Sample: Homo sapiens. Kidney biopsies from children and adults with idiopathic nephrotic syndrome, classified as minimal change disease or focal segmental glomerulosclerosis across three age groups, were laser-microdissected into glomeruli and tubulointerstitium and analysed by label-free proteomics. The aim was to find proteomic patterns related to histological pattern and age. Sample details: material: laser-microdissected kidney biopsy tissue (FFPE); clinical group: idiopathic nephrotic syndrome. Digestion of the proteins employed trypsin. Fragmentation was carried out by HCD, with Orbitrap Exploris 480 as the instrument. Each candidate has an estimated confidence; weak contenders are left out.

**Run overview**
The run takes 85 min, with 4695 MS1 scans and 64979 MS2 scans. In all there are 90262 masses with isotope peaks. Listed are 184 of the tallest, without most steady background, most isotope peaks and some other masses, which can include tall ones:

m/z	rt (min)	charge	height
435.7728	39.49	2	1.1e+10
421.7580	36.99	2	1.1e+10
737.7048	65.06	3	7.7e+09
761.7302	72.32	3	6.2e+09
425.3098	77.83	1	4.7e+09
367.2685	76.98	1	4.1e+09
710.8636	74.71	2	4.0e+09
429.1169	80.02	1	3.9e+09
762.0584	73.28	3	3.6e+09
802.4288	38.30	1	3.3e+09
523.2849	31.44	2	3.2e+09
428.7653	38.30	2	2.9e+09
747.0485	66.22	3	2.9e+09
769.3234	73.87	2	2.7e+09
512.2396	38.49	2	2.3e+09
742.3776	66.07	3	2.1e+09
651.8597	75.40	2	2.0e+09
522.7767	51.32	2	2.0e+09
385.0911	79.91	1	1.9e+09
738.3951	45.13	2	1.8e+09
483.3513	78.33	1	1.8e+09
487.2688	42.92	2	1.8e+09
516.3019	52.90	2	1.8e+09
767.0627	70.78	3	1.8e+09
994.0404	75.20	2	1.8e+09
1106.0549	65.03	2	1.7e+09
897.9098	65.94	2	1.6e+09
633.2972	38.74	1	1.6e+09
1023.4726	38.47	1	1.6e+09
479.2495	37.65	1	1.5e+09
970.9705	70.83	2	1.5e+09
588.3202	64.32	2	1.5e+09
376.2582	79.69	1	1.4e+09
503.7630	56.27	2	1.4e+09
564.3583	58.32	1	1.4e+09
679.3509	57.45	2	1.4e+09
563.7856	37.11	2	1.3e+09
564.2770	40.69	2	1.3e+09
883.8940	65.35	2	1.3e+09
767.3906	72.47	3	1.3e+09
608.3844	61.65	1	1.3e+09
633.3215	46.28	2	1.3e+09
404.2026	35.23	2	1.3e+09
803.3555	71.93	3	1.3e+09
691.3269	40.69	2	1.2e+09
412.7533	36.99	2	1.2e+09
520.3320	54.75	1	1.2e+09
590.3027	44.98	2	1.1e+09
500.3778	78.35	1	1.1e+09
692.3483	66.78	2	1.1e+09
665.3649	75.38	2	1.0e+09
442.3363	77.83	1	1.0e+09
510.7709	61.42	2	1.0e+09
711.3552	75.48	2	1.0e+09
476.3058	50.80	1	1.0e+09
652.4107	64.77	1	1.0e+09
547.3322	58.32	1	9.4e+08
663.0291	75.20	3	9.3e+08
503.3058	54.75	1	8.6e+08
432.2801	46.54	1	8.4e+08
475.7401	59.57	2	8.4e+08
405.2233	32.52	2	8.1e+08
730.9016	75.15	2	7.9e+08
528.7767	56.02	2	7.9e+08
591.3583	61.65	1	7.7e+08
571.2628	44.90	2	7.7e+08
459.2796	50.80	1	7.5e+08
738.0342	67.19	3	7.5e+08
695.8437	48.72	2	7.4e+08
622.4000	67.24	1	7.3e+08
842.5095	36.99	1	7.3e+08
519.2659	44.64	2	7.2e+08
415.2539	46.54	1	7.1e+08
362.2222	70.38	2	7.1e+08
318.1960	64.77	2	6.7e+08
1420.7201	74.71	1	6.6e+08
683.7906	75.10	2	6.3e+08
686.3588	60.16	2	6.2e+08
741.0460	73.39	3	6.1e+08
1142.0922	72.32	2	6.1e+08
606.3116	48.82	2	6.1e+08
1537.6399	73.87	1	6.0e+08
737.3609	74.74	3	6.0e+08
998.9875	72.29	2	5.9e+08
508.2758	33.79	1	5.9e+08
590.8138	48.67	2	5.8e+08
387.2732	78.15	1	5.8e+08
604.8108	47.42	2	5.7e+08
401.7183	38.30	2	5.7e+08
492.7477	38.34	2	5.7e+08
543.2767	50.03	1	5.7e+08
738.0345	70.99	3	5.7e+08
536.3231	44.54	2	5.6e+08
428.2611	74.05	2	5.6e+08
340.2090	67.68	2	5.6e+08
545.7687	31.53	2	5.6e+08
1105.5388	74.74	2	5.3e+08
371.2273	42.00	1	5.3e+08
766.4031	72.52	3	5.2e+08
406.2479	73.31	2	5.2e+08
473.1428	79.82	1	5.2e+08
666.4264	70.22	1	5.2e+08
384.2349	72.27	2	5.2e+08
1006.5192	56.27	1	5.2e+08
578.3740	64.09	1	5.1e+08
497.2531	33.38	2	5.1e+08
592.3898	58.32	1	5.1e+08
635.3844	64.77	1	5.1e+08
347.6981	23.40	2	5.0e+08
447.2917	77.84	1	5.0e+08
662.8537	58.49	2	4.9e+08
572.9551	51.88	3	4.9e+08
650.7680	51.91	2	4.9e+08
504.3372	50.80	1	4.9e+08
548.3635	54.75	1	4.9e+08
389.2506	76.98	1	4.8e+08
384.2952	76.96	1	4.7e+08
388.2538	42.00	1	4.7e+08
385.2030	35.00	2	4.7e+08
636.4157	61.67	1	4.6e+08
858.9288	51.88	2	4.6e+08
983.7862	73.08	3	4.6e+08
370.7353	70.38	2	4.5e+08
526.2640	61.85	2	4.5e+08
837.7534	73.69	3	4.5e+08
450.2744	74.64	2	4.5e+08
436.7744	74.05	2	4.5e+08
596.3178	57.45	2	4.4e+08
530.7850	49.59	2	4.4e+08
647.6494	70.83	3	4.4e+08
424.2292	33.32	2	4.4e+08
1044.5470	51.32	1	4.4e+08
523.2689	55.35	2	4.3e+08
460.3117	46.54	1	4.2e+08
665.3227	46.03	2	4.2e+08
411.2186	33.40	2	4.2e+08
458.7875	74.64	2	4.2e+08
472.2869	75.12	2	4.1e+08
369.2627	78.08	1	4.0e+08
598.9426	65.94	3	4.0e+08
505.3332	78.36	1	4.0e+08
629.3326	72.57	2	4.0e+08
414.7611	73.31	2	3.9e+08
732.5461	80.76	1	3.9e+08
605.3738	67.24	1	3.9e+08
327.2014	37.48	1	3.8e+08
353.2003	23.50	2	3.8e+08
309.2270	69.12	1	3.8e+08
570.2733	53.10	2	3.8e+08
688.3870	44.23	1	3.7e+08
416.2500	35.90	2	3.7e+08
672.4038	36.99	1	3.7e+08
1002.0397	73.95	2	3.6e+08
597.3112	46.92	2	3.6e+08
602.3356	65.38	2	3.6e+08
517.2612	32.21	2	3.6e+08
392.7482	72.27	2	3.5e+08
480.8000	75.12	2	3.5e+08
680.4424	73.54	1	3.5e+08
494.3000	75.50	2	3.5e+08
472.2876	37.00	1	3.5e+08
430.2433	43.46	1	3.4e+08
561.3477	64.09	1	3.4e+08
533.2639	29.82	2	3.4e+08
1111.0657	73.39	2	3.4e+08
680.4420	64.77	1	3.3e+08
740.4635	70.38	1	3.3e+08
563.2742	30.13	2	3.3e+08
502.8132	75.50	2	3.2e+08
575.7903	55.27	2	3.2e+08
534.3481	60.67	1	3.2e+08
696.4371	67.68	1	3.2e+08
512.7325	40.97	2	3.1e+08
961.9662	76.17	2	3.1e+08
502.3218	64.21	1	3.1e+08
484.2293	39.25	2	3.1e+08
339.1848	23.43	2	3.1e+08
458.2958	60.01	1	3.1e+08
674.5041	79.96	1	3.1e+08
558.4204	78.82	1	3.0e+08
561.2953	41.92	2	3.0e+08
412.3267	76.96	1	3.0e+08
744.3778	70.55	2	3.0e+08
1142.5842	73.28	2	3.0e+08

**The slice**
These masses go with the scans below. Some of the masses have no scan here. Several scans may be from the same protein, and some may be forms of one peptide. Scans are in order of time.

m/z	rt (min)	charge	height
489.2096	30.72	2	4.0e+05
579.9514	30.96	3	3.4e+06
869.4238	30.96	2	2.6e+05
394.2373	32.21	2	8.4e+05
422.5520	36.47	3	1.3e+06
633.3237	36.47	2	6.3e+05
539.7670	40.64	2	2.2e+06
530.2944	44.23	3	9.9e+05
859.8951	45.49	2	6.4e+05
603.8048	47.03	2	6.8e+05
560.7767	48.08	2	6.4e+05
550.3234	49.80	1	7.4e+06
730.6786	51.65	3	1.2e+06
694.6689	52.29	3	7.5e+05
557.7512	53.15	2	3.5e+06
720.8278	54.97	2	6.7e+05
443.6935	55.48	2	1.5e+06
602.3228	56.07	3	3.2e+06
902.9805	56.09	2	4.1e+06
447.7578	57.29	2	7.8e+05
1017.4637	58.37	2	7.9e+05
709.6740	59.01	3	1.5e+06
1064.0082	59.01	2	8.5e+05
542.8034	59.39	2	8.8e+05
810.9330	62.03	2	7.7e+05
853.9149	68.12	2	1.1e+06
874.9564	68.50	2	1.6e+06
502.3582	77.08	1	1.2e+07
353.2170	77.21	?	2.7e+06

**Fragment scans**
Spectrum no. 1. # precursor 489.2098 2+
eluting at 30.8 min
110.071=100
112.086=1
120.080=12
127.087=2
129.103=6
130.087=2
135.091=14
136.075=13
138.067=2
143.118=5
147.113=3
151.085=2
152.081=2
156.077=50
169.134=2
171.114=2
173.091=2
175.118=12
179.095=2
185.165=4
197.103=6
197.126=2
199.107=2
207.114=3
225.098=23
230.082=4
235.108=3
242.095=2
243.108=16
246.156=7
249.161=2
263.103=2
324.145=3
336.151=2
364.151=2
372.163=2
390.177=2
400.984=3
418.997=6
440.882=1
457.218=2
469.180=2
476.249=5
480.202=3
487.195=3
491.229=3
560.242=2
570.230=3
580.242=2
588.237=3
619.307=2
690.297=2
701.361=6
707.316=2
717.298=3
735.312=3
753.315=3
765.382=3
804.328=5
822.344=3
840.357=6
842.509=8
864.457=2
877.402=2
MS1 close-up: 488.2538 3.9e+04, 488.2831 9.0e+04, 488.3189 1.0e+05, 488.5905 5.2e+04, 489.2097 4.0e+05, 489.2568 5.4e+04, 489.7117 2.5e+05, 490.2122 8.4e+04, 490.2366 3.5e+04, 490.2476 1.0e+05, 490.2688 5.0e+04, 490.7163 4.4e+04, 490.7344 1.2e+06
Marked peaks: [(110.071, "immonium H"), (120.080, "immonium F"), (138.067, "y(1)-H2O"), (156.077, "y(1)"), (197.103, "a(2)"), (207.114, "internal-SF-CO"), (225.098, "b(2)"), (235.108, "internal-SF"), (243.108, "y(2)"), (263.103, "internal-FD"), (364.151, "internal-FDT"), (372.163, "b(3)"), (390.177, "y(3)"), (469.180, "b(4)-H2O"), (480.202, "prec-H2O^2"), (487.195, "b(4)"), (491.229, "y(4)"), (560.242, "a(5)"), (570.230, "b(5)-H2O"), (588.237, "b(5)"), (707.316, "a(6)"), (717.298, "b(6)-H2O"), (735.312, "b(6)"), (753.315, "y(6)"), (804.328, "b(7)-H2O"), (822.344, "b(7)"), (840.357, "y(7)")]
Plausible peptides: {"HSFDTFSH": "99%"}

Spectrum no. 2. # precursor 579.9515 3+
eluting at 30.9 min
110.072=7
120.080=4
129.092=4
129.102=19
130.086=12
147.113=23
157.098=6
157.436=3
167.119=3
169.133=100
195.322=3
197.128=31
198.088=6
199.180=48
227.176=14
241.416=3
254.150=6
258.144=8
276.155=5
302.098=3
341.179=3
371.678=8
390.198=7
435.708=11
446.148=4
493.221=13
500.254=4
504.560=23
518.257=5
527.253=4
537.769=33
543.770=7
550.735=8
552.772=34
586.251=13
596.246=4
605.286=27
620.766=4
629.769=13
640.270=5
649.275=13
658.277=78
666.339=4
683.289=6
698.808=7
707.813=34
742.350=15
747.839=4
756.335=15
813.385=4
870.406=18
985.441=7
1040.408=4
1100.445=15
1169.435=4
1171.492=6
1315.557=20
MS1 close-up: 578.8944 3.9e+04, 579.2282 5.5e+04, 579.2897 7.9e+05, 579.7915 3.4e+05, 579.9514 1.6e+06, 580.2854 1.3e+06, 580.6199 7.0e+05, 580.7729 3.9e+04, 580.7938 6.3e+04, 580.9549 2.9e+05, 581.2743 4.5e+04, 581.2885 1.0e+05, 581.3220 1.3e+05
Marked peaks: [(110.072, "immonium H"), (129.102, "y(1)-H2O"), (130.086, "y(1)-NH3"), (147.113, "y(1)"), (157.098, "internal-VG"), (169.133, "internal-PV-CO"), (197.128, "internal-PV"), (199.180, "a(2)"), (227.176, "b(2)"), (254.150, "internal-PVG"), (258.144, "y(2)-H2O"), (276.155, "y(2)"), (302.098, "internal-ADD"), (341.179, "internal-PVGS"), (371.678, "y(6)^2"), (390.198, "y(3)"), (435.708, "y(8)^2"), (493.221, "y(9)^2"), (504.560, "y(15)^3"), (518.257, "y(4)"), (550.735, "y(10)^2"), (586.251, "y(11)^2"), (605.286, "y(5)"), (620.766, "y(12)-H2O^2"), (629.769, "y(12)^2"), (649.275, "y(13)-H2O^2"), (658.277, "y(13)^2"), (698.808, "y(14)-H2O^2"), (707.813, "y(14)^2"), (742.350, "y(6)"), (756.335, "y(15)^2"), (813.385, "y(7)"), (870.406, "y(8)"), (985.441, "y(9)"), (1171.492, "y(11)"), (1315.557, "y(13)")]
Plausible peptides: {"LLPVGSADDGAHSQNEK": "99%"}

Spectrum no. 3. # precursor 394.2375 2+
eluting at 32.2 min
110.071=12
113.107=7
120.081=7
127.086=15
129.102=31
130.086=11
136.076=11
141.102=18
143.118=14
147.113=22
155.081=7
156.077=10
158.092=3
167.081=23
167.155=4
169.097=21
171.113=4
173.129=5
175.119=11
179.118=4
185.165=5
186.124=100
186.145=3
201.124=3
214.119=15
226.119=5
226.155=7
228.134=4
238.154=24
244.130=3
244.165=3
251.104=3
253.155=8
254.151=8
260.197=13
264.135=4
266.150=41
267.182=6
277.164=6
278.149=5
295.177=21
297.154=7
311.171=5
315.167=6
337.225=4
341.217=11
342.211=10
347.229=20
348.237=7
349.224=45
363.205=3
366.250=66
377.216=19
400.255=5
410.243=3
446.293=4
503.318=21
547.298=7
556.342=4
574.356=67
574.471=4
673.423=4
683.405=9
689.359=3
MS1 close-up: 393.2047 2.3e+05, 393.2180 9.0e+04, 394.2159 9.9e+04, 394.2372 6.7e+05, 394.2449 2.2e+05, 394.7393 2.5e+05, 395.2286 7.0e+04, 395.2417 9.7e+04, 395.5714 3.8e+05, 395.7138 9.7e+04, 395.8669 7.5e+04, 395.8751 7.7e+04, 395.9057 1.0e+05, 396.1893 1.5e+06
Marked peaks: [(129.102, "y(1)-H2O"), (130.086, "y(1)-NH3"), (147.113, "y(1)"), (186.124, "a(2)"), (214.119, "b(2)"), (226.119, "internal-GVS-H2O"), (228.134, "internal-VAG"), (244.130, "internal-GVS"), (260.197, "y(2)"), (315.167, "internal-AGVS"), (347.229, "y(3)"), (446.293, "y(4)"), (503.318, "y(5)"), (556.342, "y(6)-H2O"), (574.356, "y(6)"), (673.423, "y(7)")]
Plausible peptides: {"NVAGVSLK": "99%"}

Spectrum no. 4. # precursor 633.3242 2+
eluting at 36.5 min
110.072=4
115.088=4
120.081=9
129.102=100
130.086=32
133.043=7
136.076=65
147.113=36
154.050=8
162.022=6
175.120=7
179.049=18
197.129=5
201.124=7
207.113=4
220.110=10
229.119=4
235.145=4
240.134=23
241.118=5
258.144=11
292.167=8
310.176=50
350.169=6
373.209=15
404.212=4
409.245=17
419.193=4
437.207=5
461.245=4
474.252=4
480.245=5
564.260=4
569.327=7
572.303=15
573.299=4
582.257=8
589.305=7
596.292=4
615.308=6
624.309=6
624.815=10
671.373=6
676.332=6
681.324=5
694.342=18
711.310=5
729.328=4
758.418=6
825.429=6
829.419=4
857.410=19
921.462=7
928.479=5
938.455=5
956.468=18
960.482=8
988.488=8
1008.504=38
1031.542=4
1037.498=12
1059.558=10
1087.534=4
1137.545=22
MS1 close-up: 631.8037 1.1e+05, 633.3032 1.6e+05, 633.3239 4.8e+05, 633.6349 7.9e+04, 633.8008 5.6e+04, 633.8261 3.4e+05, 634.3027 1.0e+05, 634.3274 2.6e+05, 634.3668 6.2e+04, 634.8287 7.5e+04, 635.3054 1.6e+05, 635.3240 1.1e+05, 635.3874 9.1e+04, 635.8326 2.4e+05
Marked peaks: [(129.102, "y(1)-H2O"), (130.086, "y(1)-NH3"), (136.076, "immonium Y"), (147.113, "y(1)"), (240.134, "b(2)-H2O"), (241.118, "b(2)-NH3"), (258.144, "b(2)"), (292.167, "y(2)-H2O"), (310.176, "y(2)"), (350.169, "internal-YSV"), (409.245, "y(3)"), (437.207, "internal-SYSV"), (461.245, "y(7)^2"), (572.303, "y(4)"), (624.309, "prec-H2O^2"), (624.815, "prec-NH3^2"), (671.373, "y(5)"), (676.332, "b(6)-H2O"), (694.342, "b(6)"), (758.418, "y(6)"), (857.410, "b(7)"), (921.462, "y(7)"), (928.479, "a(8)"), (938.455, "b(8)-H2O"), (956.468, "b(8)"), (1008.504, "y(8)"), (1137.545, "y(9)")]
Plausible peptides: {"KESYSVYVYK": "99%"}

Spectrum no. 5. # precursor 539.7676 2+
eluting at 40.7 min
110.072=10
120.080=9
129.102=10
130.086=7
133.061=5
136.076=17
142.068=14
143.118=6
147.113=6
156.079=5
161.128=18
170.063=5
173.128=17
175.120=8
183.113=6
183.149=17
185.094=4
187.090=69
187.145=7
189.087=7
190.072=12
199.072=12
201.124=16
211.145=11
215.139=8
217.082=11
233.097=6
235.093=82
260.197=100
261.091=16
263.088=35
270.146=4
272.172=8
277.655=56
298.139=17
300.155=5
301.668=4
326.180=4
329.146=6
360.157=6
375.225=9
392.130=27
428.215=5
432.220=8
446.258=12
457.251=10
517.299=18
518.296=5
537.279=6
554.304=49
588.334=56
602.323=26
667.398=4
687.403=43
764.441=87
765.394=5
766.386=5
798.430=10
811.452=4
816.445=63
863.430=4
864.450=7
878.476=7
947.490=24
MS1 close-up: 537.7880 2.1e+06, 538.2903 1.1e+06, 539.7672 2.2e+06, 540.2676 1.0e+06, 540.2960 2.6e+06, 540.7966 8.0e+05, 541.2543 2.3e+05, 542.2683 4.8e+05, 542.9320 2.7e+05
Marked peaks: nothing assigned
Plausible peptides: unassigned

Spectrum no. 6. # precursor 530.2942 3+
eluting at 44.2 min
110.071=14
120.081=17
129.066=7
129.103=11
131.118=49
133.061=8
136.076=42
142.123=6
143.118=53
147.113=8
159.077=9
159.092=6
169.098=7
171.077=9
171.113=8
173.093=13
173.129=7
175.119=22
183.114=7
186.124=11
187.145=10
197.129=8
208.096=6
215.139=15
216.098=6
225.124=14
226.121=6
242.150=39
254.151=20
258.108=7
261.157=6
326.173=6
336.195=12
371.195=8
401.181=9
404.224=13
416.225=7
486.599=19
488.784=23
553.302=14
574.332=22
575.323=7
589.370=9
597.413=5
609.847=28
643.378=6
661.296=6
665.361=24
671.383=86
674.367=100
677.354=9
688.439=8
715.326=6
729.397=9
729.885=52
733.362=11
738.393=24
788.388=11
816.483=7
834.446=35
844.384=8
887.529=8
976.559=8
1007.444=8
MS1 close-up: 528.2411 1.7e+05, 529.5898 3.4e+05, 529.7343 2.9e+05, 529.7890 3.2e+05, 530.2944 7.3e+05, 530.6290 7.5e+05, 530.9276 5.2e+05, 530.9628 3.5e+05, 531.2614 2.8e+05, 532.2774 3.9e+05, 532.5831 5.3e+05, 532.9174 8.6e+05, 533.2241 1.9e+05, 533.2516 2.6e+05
Marked peaks: [(136.076, "immonium Y"), (143.118, "internal-GI-CO"), (171.113, "internal-GI"), (175.119, "y(1)"), (225.124, "b(2)-NH3"), (242.150, "b(2)"), (258.108, "internal-QE"), (336.195, "y(6)^2"), (371.195, "b(3)"), (404.224, "y(3)"), (488.784, "y(8)^2"), (553.302, "y(9)^2"), (574.332, "y(5)"), (609.847, "y(10)^2"), (665.361, "y(11)-H2O^2"), (671.383, "y(6)"), (674.367, "y(11)^2"), (729.397, "y(12)-H2O^2"), (729.885, "y(12)-NH3^2"), (738.393, "y(12)^2"), (834.446, "y(7)"), (976.559, "y(8)")]
Plausible peptides: {"LQELEK(+14.02)YPGIQTR": "90%"}

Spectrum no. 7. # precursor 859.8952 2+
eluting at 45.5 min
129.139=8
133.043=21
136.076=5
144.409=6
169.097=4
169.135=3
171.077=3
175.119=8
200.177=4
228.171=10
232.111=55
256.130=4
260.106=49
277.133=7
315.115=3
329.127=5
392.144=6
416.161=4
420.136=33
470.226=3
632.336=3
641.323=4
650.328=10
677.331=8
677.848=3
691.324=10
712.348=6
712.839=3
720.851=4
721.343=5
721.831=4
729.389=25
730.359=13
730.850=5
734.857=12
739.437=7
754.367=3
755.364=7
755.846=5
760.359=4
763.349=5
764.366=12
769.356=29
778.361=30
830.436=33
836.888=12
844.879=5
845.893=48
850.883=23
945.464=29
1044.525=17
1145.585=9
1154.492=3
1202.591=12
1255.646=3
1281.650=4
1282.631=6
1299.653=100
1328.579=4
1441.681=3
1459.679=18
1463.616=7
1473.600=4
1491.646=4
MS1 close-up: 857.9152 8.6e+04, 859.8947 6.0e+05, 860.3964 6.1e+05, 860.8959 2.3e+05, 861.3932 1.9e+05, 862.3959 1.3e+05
Marked peaks: [(133.043, "a(1)"), (175.119, "y(1)"), (232.111, "a(2)"), (256.130, "internal-PGT"), (260.106, "b(2)"), (392.144, "a(3)"), (416.161, "internal-C(+57.02)PGT"), (420.136, "b(3)"), (470.226, "internal-PGTVD"), (632.336, "y(5)"), (641.323, "y(12)-H2O^2"), (650.328, "y(12)^2"), (721.343, "y(13)-H2O^2"), (721.831, "y(13)-NH3^2"), (729.389, "y(6)"), (830.436, "y(7)"), (850.883, "prec-H2O^2"), (945.464, "y(8)"), (1044.525, "y(9)"), (1145.585, "y(10)"), (1202.591, "y(11)"), (1281.650, "y(12)-H2O"), (1282.631, "y(12)-NH3"), (1299.653, "y(12)"), (1441.681, "y(13)-H2O"), (1459.679, "y(13)")]
Plausible peptides: {"C(+57.02)VC(+57.02)PGTVDTPSLQER": "99%"}

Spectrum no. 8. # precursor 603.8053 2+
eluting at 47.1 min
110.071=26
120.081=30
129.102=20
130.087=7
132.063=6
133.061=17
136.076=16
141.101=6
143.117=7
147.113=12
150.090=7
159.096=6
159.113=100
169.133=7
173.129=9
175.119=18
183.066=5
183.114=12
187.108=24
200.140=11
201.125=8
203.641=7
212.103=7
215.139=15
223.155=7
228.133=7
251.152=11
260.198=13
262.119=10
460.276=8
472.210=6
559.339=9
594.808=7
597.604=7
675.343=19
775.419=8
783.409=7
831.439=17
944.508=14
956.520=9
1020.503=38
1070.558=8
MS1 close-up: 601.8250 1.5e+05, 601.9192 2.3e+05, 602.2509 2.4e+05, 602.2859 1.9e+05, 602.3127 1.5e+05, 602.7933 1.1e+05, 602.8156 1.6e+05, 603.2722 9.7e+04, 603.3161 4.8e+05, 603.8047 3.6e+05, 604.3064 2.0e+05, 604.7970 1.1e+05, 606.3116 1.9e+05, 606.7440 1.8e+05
Marked peaks: [(129.102, "y(1)-H2O"), (130.087, "y(1)-NH3"), (147.113, "y(1)"), (159.113, "a(2)"), (187.108, "b(2)"), (260.198, "y(2)"), (460.276, "y(4)"), (559.339, "y(5)"), (594.808, "prec-H2O^2"), (775.419, "y(7)"), (1020.503, "y(10)")]
Plausible peptides: {"SVGGMTDVAEIK": "99%"}

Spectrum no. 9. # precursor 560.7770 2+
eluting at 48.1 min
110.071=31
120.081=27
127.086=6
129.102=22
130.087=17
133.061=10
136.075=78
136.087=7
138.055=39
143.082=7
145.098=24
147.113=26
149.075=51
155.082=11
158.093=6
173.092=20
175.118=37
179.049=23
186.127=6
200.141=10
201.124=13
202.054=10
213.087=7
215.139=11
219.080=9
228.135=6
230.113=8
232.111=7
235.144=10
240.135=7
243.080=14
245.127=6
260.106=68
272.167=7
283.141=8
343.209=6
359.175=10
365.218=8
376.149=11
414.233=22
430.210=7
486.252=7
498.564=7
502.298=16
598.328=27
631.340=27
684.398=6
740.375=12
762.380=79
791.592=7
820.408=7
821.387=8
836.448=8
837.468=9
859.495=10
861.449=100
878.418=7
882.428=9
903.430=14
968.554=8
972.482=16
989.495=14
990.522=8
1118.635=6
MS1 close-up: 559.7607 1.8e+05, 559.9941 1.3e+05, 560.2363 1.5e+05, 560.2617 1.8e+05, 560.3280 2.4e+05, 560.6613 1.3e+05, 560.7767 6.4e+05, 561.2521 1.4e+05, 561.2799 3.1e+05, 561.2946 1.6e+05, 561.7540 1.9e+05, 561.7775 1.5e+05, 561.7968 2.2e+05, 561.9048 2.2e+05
Marked peaks: [(158.093, "y(1)-NH3"), (175.118, "y(1)"), (232.111, "a(2)"), (243.080, "b(2)-NH3"), (260.106, "b(2)"), (359.175, "b(3)"), (486.252, "y(8)-H2O^2"), (502.298, "y(4)"), (631.340, "y(5)"), (762.380, "y(6)"), (861.449, "y(7)"), (972.482, "y(8)-NH3")]
Plausible peptides: {"MQVMEEVVR": "99%"}

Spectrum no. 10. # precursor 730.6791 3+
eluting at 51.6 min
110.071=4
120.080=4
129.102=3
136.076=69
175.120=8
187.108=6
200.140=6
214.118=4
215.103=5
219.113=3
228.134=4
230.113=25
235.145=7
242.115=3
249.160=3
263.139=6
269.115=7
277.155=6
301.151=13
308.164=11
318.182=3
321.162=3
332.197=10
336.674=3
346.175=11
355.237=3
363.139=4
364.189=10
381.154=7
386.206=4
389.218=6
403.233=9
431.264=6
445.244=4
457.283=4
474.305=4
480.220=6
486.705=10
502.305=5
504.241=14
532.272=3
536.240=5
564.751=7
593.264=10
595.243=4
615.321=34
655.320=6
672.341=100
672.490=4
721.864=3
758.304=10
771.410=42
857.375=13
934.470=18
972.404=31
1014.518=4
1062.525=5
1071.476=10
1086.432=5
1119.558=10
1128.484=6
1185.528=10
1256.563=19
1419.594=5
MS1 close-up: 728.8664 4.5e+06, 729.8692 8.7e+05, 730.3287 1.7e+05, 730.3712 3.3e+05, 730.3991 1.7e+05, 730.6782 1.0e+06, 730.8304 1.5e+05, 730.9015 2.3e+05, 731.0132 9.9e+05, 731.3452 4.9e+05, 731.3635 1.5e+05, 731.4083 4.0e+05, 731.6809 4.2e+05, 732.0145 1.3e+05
Marked peaks: [(110.071, "immonium H"), (136.076, "immonium Y"), (175.120, "y(1)"), (187.108, "internal-VD-CO"), (214.118, "internal-VGG"), (215.103, "internal-VD"), (230.113, "internal-TQ"), (235.145, "internal-YV-CO"), (263.139, "internal-YV"), (308.164, "y(5)^2"), (336.674, "y(6)^2"), (363.139, "b(3)-H2O"), (381.154, "b(3)"), (386.206, "y(7)^2"), (480.220, "b(4)"), (486.705, "b(8)^2"), (536.240, "b(9)^2"), (564.751, "b(10)^2"), (593.264, "b(11)^2"), (595.243, "b(5)"), (615.321, "y(5)"), (655.320, "y(6)-NH3"), (672.341, "y(6)"), (758.304, "b(6)"), (771.410, "y(7)"), (857.375, "b(7)"), (934.470, "y(8)"), (972.404, "b(8)"), (1062.525, "y(10)"), (1071.476, "b(9)"), (1119.558, "y(11)"), (1128.484, "b(10)"), (1185.528, "b(11)"), (1256.563, "b(12)"), (1419.594, "b(13)")]
Plausible peptides: {"NEHVDYVDVGGAYVGPTQNR": "99%"}

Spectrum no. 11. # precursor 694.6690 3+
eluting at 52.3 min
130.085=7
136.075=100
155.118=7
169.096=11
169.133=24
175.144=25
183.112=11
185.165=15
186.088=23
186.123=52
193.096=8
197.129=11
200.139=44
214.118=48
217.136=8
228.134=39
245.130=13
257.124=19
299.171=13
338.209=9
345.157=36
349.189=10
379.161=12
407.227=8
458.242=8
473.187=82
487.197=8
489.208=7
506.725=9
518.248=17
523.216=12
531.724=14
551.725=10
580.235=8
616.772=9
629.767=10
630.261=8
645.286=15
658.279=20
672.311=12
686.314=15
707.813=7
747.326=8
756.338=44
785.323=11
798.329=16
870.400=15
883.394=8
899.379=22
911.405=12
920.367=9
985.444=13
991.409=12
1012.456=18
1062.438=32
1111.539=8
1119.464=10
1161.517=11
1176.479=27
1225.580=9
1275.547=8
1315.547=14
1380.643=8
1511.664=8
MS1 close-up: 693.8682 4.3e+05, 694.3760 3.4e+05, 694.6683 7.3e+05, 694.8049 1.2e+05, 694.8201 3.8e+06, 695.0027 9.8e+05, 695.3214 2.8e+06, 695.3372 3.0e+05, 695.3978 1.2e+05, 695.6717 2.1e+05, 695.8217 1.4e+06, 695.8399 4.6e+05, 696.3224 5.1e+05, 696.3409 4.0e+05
Compared with scan 2, the neutral mass is about 344.15 Da heavier. The peaks in common include scan 2's y(4), y(8), y(9), y(12)^2, y(13), y(13)^2, y(14)^2 and y(15)^2.
Marked peaks: [(130.085, "y(1)-NH3"), (186.123, "a(2)"), (214.118, "b(2)"), (345.157, "b(3)"), (458.242, "b(4)"), (518.248, "y(4)"), (629.767, "y(12)^2"), (658.279, "y(13)^2"), (707.813, "y(14)^2"), (747.326, "y(15)-H2O^2"), (756.338, "y(15)^2"), (870.400, "y(8)"), (985.444, "y(9)"), (1315.547, "y(13)"), (1511.664, "y(15)")]
Plausible peptides: {"NVMLLPVGSADDGAHSQNEK": "99%"}

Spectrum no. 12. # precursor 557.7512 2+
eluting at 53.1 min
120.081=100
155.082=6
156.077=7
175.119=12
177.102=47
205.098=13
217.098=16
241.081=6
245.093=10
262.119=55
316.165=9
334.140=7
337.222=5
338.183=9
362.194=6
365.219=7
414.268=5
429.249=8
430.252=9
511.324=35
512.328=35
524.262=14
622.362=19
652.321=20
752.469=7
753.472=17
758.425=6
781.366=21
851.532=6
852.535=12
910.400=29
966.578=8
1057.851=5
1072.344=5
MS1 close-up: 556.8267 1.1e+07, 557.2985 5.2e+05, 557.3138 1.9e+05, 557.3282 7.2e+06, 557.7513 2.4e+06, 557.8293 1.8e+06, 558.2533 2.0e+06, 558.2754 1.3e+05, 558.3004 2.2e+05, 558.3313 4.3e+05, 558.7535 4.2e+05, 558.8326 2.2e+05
Marked peaks: [(120.081, "immonium F"), (175.119, "y(1)"), (177.102, "a(2)"), (205.098, "b(2)"), (334.140, "b(3)"), (338.183, "y(2)"), (524.262, "y(3)"), (652.321, "y(4)"), (781.366, "y(5)"), (910.400, "y(6)")]
Plausible peptides: {"GFEEQWYR": "99%"}
Further peaks fit a co-eluting peptide: FNVIQPGPIK, charge 2, m/z 556.83; its peaks: b(2) 262.119, y(4) 414.268, y(5) 511.324, y(7) 752.469, y(8) 851.532

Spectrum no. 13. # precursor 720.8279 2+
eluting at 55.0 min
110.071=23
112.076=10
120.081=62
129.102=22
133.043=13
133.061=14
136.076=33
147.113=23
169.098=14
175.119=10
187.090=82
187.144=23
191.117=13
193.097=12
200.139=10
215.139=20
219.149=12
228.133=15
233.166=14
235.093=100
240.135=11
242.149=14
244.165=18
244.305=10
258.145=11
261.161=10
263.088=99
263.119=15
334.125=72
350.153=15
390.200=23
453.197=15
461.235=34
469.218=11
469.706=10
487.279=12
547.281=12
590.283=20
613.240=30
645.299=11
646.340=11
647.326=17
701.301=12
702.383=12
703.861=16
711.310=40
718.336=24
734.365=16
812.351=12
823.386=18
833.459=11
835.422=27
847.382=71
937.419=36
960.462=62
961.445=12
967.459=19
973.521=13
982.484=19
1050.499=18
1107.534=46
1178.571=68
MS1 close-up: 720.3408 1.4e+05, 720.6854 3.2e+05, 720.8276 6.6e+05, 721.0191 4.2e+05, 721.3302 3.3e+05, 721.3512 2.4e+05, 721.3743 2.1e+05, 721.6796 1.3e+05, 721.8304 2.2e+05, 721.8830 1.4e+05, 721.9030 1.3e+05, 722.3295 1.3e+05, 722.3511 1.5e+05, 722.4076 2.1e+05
Marked peaks: [(120.081, "immonium F"), (129.102, "y(1)-H2O"), (147.113, "y(1)"), (233.166, "internal-FI-CO"), (235.093, "a(2)"), (258.145, "y(2)-H2O"), (261.161, "internal-FI"), (263.088, "b(2)"), (334.125, "b(3)"), (350.153, "internal-MAF"), (390.200, "y(3)"), (461.235, "y(4)"), (590.283, "y(5)"), (718.336, "y(6)"), (847.382, "y(7)"), (960.462, "y(8)"), (1107.534, "y(9)"), (1178.571, "y(10)")]
Plausible peptides: {"MMAFIEQEANEK": "99%"}

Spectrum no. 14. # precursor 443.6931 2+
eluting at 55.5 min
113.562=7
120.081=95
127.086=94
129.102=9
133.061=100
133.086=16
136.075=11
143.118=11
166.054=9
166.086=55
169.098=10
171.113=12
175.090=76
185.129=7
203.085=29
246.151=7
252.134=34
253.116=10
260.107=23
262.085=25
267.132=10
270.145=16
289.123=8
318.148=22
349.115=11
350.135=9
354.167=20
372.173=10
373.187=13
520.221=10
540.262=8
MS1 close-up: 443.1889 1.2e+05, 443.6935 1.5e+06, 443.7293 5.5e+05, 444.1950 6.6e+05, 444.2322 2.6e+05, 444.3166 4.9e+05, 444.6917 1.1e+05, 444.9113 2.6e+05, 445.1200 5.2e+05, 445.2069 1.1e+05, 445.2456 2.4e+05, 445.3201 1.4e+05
Marked peaks: [(120.081, "immonium F"), (143.118, "internal-GI-CO"), (166.086, "y(1)"), (171.113, "internal-GI"), (175.090, "a(2)"), (203.085, "b(2)"), (253.116, "y(2)"), (260.107, "b(3)"), (262.085, "internal-M(+15.99)N"), (318.148, "internal-GIM(+15.99)"), (349.115, "internal-M(+15.99)NS"), (350.135, "y(3)-NH3"), (373.187, "b(4)"), (520.221, "b(5)")]
Plausible peptides: {"AMGIM(+15.99)NSF": "99%"}

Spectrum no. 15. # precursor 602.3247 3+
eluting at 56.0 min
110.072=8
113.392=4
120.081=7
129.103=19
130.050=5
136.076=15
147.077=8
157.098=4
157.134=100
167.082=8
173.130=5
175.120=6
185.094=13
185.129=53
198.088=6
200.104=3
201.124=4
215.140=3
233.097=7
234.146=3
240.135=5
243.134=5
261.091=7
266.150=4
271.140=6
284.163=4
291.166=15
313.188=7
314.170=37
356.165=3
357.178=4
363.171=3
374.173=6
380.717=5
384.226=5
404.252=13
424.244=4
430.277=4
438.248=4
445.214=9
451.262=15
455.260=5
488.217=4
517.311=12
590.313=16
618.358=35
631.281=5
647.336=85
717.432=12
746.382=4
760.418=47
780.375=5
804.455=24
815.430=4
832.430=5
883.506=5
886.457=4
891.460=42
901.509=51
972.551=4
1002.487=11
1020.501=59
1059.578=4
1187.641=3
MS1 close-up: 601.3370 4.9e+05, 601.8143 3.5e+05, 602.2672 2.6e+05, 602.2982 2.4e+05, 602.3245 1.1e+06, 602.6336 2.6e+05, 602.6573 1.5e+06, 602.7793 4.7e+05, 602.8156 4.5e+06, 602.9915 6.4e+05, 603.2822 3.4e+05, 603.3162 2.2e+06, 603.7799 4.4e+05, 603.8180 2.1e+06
Marked peaks: [(136.076, "immonium Y"), (157.098, "internal-PS-CO"), (157.134, "a(2)"), (167.082, "internal-PS-H2O"), (173.130, "internal-VT-CO"), (175.120, "y(1)"), (185.094, "internal-PS"), (185.129, "b(2)"), (200.104, "internal-QA"), (201.124, "internal-VT"), (266.150, "internal-PSV-H2O"), (271.140, "internal-QAA"), (284.163, "internal-PSV"), (313.188, "b(3)"), (384.226, "b(4)"), (430.277, "y(4)"), (451.262, "y(9)^2"), (455.260, "b(5)"), (517.311, "y(5)"), (618.358, "y(6)"), (717.432, "y(7)"), (746.382, "b(8)"), (804.455, "y(8)"), (883.506, "y(9)-H2O"), (886.457, "b(10)-H2O"), (901.509, "y(9)"), (972.551, "y(10)"), (1059.578, "y(11)"), (1187.641, "y(13)")]
Plausible peptides: {"ALQAAYGASAPSVTSAALR": "99%"}
Further peaks fit a co-eluting peptide: AIEMLGGELGSK, charge 2, m/z 602.82; its peaks: y(2) 234.146, y(3) 291.166, b(3) 314.170, y(4) 404.252, b(4) 445.214, y(6) 590.313, y(7) 647.336, y(8) 760.418, y(9) 891.460, y(10) 1020.501

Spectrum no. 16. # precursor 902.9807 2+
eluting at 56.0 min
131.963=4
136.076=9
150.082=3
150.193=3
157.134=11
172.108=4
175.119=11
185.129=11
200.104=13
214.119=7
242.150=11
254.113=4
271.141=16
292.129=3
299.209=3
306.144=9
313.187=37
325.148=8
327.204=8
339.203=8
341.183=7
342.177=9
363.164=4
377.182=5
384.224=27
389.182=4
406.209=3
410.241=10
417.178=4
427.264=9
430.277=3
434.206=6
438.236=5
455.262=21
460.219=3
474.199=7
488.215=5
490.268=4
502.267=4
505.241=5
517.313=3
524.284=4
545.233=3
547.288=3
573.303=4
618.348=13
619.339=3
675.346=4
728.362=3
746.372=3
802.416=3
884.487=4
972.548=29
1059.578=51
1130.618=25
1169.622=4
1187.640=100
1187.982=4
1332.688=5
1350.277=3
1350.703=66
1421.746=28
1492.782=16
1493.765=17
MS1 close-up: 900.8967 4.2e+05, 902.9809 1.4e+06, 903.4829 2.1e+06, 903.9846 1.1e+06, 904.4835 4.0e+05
The same neutral mass as scan 15, at another charge and at about the same time. Recurring here: that scan's b(4), b(5), y(1), y(4), y(5), y(10), y(11) and y(13).
Marked peaks: [(136.076, "immonium Y"), (157.134, "a(2)"), (172.108, "internal-QA-CO"), (175.119, "y(1)"), (185.129, "b(2)"), (200.104, "internal-QA"), (242.150, "internal-LQ"), (271.141, "internal-QAA"), (292.129, "internal-AYG"), (306.144, "internal-AAY"), (313.187, "b(3)"), (363.164, "internal-AAYG"), (384.224, "b(4)"), (427.264, "a(5)"), (430.277, "y(4)"), (434.206, "internal-QAAY"), (438.236, "b(5)-NH3"), (455.262, "b(5)"), (517.313, "y(5)"), (675.346, "b(7)"), (884.487, "y(9)-NH3"), (972.548, "y(10)"), (1059.578, "y(11)"), (1130.618, "y(12)"), (1169.622, "y(13)-H2O"), (1187.640, "y(13)"), (1332.688, "y(14)-H2O"), (1350.703, "y(14)"), (1421.746, "y(15)"), (1492.782, "y(16)")]
Plausible peptides: {"ALQAAYGASAPSVTSAALR": "99%"}

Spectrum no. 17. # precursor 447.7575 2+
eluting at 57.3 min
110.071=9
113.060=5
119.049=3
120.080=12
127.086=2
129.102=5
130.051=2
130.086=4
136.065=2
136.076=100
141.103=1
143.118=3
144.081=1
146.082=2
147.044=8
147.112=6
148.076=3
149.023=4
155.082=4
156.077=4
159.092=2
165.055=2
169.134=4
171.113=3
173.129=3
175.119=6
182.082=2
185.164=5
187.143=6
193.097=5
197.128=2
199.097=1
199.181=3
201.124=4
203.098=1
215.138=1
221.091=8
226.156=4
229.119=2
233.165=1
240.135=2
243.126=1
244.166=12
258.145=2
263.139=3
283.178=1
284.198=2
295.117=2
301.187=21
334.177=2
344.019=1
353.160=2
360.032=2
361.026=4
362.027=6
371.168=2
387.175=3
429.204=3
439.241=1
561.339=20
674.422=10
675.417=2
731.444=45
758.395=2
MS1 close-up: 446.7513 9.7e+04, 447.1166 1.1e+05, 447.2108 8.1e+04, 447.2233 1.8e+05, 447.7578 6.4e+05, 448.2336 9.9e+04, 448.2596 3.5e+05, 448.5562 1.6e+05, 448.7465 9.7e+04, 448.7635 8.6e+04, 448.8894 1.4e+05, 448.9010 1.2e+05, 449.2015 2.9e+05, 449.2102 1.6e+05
Marked peaks: [(120.080, "immonium F"), (127.086, "internal-GP-CO"), (129.102, "y(1)-H2O"), (130.086, "y(1)-NH3"), (136.076, "immonium Y"), (143.118, "internal-GI-CO"), (147.112, "y(1)"), (155.082, "internal-GP"), (171.113, "internal-GI"), (193.097, "a(2)"), (221.091, "b(2)"), (226.156, "y(2)-H2O"), (244.166, "y(2)"), (283.178, "y(3)-H2O"), (284.198, "internal-GIL"), (301.187, "y(3)"), (334.177, "b(3)"), (439.241, "prec-NH3^2"), (561.339, "y(5)"), (674.422, "y(6)"), (731.444, "y(7)")]
Plausible peptides: {"YGILFGPK": "99%"}

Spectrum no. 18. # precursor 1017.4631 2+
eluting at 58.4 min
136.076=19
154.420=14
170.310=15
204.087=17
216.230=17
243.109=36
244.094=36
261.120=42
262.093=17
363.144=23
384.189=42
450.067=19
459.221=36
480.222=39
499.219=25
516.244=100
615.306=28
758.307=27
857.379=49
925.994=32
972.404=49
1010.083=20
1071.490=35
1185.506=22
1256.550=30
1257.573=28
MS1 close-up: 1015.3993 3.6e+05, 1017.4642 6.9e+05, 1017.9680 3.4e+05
Relative to scan 10, the neutral mass is about 156.10 Da lighter. Shared peaks include scan 10's b(4), b(6), b(7), b(8), b(9), b(11) and b(12). Moved by the same mass: scan 10's y(5) to 459.221 (y(4) here), y(6) to 516.244 (y(5) here), y(7) to 615.306 (y(6) here).
Marked peaks: [(136.076, "immonium Y"), (243.109, "y(2)-H2O"), (244.094, "b(2)"), (261.120, "y(2)"), (363.144, "b(3)-H2O"), (384.189, "internal-GPTQ"), (459.221, "y(4)"), (480.222, "b(4)"), (499.219, "y(5)-NH3"), (516.244, "y(5)"), (615.306, "y(6)"), (758.307, "b(6)"), (857.379, "b(7)"), (972.404, "b(8)"), (1071.490, "b(9)"), (1185.506, "b(11)"), (1256.550, "b(12)")]
Plausible peptides: {"NEHVDYVDVGGAYVGPTQN": "99%"}

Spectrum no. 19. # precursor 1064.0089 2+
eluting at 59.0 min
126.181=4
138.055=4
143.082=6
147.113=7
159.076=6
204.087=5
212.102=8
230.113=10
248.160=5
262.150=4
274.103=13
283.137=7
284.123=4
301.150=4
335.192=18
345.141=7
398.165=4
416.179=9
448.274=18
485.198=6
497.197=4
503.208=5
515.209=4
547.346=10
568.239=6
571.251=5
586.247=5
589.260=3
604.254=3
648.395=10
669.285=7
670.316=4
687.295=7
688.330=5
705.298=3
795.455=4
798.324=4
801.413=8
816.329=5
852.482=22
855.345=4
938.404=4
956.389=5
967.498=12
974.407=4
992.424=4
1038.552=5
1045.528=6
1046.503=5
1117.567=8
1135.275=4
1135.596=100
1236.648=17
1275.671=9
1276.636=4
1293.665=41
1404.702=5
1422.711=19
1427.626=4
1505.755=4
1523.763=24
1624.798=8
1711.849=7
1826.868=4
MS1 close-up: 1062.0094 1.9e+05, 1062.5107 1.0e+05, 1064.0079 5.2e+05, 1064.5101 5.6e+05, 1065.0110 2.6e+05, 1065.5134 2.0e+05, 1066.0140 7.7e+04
Marked peaks: [(143.082, "b(2)"), (147.113, "y(1)"), (159.076, "internal-AS"), (212.102, "b(3)-H2O"), (230.113, "b(3)"), (248.160, "y(2)"), (274.103, "internal-SAD"), (283.137, "b(4)-H2O"), (284.123, "internal-PAD"), (301.150, "b(4)"), (335.192, "y(3)"), (345.141, "internal-ASAD"), (398.165, "b(5)-H2O"), (416.179, "b(5)"), (448.274, "y(4)"), (485.198, "b(6)-H2O"), (503.208, "b(6)"), (547.346, "y(5)"), (586.247, "b(7)-H2O"), (589.260, "internal-PADGFT"), (604.254, "b(7)"), (648.395, "y(6)"), (687.295, "b(8)-H2O"), (705.298, "b(8)"), (795.455, "y(7)"), (816.329, "b(9)-H2O"), (852.482, "y(8)"), (967.498, "y(9)"), (974.407, "b(11)-H2O"), (992.424, "b(11)"), (1038.552, "y(10)"), (1135.596, "y(11)"), (1236.648, "y(12)"), (1275.671, "y(13)-H2O"), (1276.636, "y(13)-NH3"), (1293.665, "y(13)"), (1404.702, "y(14)-H2O"), (1422.711, "y(14)"), (1505.755, "y(15)-H2O"), (1523.763, "y(15)"), (1624.798, "y(16)"), (1711.849, "y(17)"), (1826.868, "y(18)")]
Plausible peptides: {"AASADSTTEGTPADGFTVLSTK": "99%"}

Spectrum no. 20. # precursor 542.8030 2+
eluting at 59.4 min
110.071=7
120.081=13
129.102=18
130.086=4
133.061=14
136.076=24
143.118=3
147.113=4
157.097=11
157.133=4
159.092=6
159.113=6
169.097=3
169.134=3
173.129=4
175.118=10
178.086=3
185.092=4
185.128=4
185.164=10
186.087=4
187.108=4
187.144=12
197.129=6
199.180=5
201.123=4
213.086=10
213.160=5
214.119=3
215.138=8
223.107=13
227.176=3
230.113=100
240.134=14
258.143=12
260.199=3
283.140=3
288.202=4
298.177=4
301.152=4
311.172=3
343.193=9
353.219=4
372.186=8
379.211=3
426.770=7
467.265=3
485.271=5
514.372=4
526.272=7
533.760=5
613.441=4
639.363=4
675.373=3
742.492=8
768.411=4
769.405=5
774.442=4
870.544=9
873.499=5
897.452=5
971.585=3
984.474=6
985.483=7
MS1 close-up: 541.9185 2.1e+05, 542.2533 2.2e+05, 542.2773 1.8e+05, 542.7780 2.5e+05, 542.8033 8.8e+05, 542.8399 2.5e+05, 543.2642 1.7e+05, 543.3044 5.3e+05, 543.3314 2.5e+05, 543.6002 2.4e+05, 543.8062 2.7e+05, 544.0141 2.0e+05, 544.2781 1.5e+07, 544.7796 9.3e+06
Marked peaks: [(129.102, "a(2)"), (133.061, "y(1)"), (157.097, "b(2)"), (213.086, "y(2)-NH3"), (214.119, "internal-GGV"), (230.113, "y(2)"), (240.134, "b(3)-H2O"), (258.143, "b(3)"), (301.152, "internal-SGGV"), (343.193, "y(3)"), (353.219, "b(4)-H2O")]
Plausible peptides: {"GVTIASGGVLPN": "60%", "something else": "40%"}

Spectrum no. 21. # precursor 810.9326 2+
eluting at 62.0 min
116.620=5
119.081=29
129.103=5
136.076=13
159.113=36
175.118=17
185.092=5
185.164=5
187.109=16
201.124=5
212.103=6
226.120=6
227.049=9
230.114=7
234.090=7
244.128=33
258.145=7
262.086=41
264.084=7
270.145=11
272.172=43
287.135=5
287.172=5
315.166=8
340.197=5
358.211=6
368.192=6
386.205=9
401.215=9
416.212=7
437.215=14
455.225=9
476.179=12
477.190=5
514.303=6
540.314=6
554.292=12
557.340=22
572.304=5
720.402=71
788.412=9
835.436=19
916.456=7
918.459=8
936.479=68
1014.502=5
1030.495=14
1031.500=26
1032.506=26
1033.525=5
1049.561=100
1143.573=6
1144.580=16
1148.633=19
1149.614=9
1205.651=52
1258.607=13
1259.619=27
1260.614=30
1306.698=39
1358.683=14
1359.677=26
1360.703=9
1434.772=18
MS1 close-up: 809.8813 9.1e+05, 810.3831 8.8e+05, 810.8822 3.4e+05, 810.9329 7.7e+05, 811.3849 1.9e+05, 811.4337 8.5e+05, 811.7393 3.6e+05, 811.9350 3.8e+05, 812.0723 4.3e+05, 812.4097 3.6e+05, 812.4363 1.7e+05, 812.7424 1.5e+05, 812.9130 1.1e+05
Marked peaks: [(136.076, "immonium Y"), (159.113, "a(2)"), (175.118, "y(1)"), (187.109, "b(2)"), (212.103, "internal-GAT-H2O"), (226.120, "b(3)-H2O"), (230.114, "internal-GAT"), (244.128, "b(3)"), (258.145, "internal-TGV"), (270.145, "internal-PTA"), (287.135, "internal-GATG"), (287.172, "a(4)"), (315.166, "b(4)"), (416.212, "b(5)"), (455.225, "b(6)-H2O"), (540.314, "y(5)-NH3"), (554.292, "b(7)-H2O"), (557.340, "y(5)"), (572.304, "b(7)"), (720.402, "y(6)"), (835.436, "y(7)"), (918.459, "y(8)-H2O"), (936.479, "y(8)"), (1049.561, "y(9)"), (1143.573, "b(12)-H2O"), (1148.633, "y(10)"), (1205.651, "y(11)"), (1306.698, "y(12)"), (1360.703, "y(13)-NH3"), (1434.772, "y(14)")]
Plausible peptides: {"SVGATGVITDYPTALR": "99%"}

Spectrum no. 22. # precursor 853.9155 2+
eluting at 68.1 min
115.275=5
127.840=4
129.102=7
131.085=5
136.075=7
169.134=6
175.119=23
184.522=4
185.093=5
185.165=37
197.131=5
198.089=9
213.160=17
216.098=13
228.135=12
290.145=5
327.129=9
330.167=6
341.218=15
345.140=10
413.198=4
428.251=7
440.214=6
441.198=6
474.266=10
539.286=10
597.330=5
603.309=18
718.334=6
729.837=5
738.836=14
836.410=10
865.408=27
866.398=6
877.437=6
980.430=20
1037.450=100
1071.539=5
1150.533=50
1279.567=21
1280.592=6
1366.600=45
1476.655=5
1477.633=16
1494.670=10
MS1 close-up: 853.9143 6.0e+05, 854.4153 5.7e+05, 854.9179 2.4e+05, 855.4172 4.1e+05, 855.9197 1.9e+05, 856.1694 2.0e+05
Marked peaks: [(175.119, "y(1)"), (185.165, "a(2)"), (198.089, "internal-QS-H2O"), (213.160, "b(2)"), (216.098, "internal-QS"), (228.135, "internal-VQ"), (290.145, "y(2)"), (327.129, "internal-QSE-H2O"), (330.167, "internal-SEI"), (341.218, "b(3)"), (345.140, "internal-QSE"), (428.251, "b(4)"), (474.266, "y(4)"), (539.286, "b(5)-H2O"), (603.309, "y(5)"), (718.334, "y(6)"), (738.836, "y(13)-H2O^2"), (865.408, "y(7)"), (980.430, "y(8)"), (1037.450, "y(9)"), (1150.533, "y(10)"), (1279.567, "y(11)"), (1366.600, "y(12)"), (1476.655, "y(13)-H2O"), (1477.633, "y(13)-NH3"), (1494.670, "y(13)")]
Plausible peptides: {"IVQSEIGDFDEALDR": "99%"}

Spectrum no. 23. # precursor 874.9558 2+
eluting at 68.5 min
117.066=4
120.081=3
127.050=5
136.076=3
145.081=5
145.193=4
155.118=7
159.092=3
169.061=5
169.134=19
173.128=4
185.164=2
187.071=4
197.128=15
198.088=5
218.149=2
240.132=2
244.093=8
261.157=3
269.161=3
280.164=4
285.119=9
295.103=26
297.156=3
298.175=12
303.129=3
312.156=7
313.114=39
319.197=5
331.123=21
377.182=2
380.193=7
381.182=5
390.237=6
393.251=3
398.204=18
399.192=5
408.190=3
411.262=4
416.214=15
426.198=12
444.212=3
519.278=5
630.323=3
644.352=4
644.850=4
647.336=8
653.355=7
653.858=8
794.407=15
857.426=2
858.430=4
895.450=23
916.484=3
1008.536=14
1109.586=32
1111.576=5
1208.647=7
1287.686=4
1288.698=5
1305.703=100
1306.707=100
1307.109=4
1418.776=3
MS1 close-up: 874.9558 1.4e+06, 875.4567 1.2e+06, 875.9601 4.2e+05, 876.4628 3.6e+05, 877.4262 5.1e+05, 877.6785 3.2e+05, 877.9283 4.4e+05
Marked peaks: nothing assigned
Plausible peptides: no peptide assigned

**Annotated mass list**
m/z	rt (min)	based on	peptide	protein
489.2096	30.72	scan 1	HSFDTFSH	ALDH3A2
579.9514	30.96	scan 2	LLPVGSADDGAHSQNEK	CNDP2
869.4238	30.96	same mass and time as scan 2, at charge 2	LLPVGSADDGAHSQNEK	CNDP2
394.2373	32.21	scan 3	NVAGVSLK	LDHA
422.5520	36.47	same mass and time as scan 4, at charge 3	KESYSVYVYK	H2BC5 (or a close relative)
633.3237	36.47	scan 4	KESYSVYVYK	H2BC5 (or a close relative)
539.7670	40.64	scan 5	unassigned	-
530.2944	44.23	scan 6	LQELEK(+14.02)YPGIQTR	BDH2
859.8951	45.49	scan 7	C(+57.02)VC(+57.02)PGTVDTPSLQER	BDH2
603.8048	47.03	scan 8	SVGGMTDVAEIK	LONP1
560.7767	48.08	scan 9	MQVMEEVVR	GUSB
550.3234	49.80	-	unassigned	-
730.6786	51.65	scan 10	NEHVDYVDVGGAYVGPTQNR	MAOA
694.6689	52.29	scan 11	NVMLLPVGSADDGAHSQNEK	CNDP2
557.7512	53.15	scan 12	GFEEQWYR	GUSB
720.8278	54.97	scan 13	MMAFIEQEANEK	ATP6V1E1 (or a close relative)
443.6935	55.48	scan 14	AMGIM(+15.99)NSF	H2BC5 (or a close relative)
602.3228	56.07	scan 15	ALQAAYGASAPSVTSAALR	AKR7A2
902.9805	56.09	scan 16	ALQAAYGASAPSVTSAALR	AKR7A2
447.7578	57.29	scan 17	YGILFGPK	CRIP2
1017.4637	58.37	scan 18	NEHVDYVDVGGAYVGPTQN	MAOA
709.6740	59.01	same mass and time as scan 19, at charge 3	AASADSTTEGTPADGFTVLSTK	MACROH2A1
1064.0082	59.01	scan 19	AASADSTTEGTPADGFTVLSTK	MACROH2A1
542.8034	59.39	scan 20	GVTIASGGVLPN (uncertain)	MACROH2A1, if the peptide is right
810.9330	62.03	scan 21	SVGATGVITDYPTALR	GDPD3
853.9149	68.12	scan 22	IVQSEIGDFDEALDR	FARP1
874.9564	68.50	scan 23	unassigned	-
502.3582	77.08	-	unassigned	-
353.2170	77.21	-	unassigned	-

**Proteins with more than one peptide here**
- Scans 2 and 11: 2 peptides of Cytosolic non-specific dipeptidase (CNDP2, Q96KP4). These scans cover residues 431-450 of its 475 residues.
- Scans 4 and 14: 2 peptides of Histone H2B type 1-D (H2BC5, P58876). These scans cover residues 35-44 and 59-66 of its 126 residues. Each could also come from a close relative.
- Scans 6 and 7: 2 peptides of Dehydrogenase/reductase SDR family member 6 (BDH2, Q9BUT1). These scans cover residues 43-55 and 174-188 of its 245 residues.
- Scans 9 and 12: 2 peptides of Beta-glucuronidase (GUSB, P08236). These scans cover residues 58-65 and 427-435 of its 651 residues.
- Scans 10 and 18: 2 peptides of Amine oxidase [flavin-containing] A (MAOA, P21397). These scans cover residues 57-76 of its 527 residues.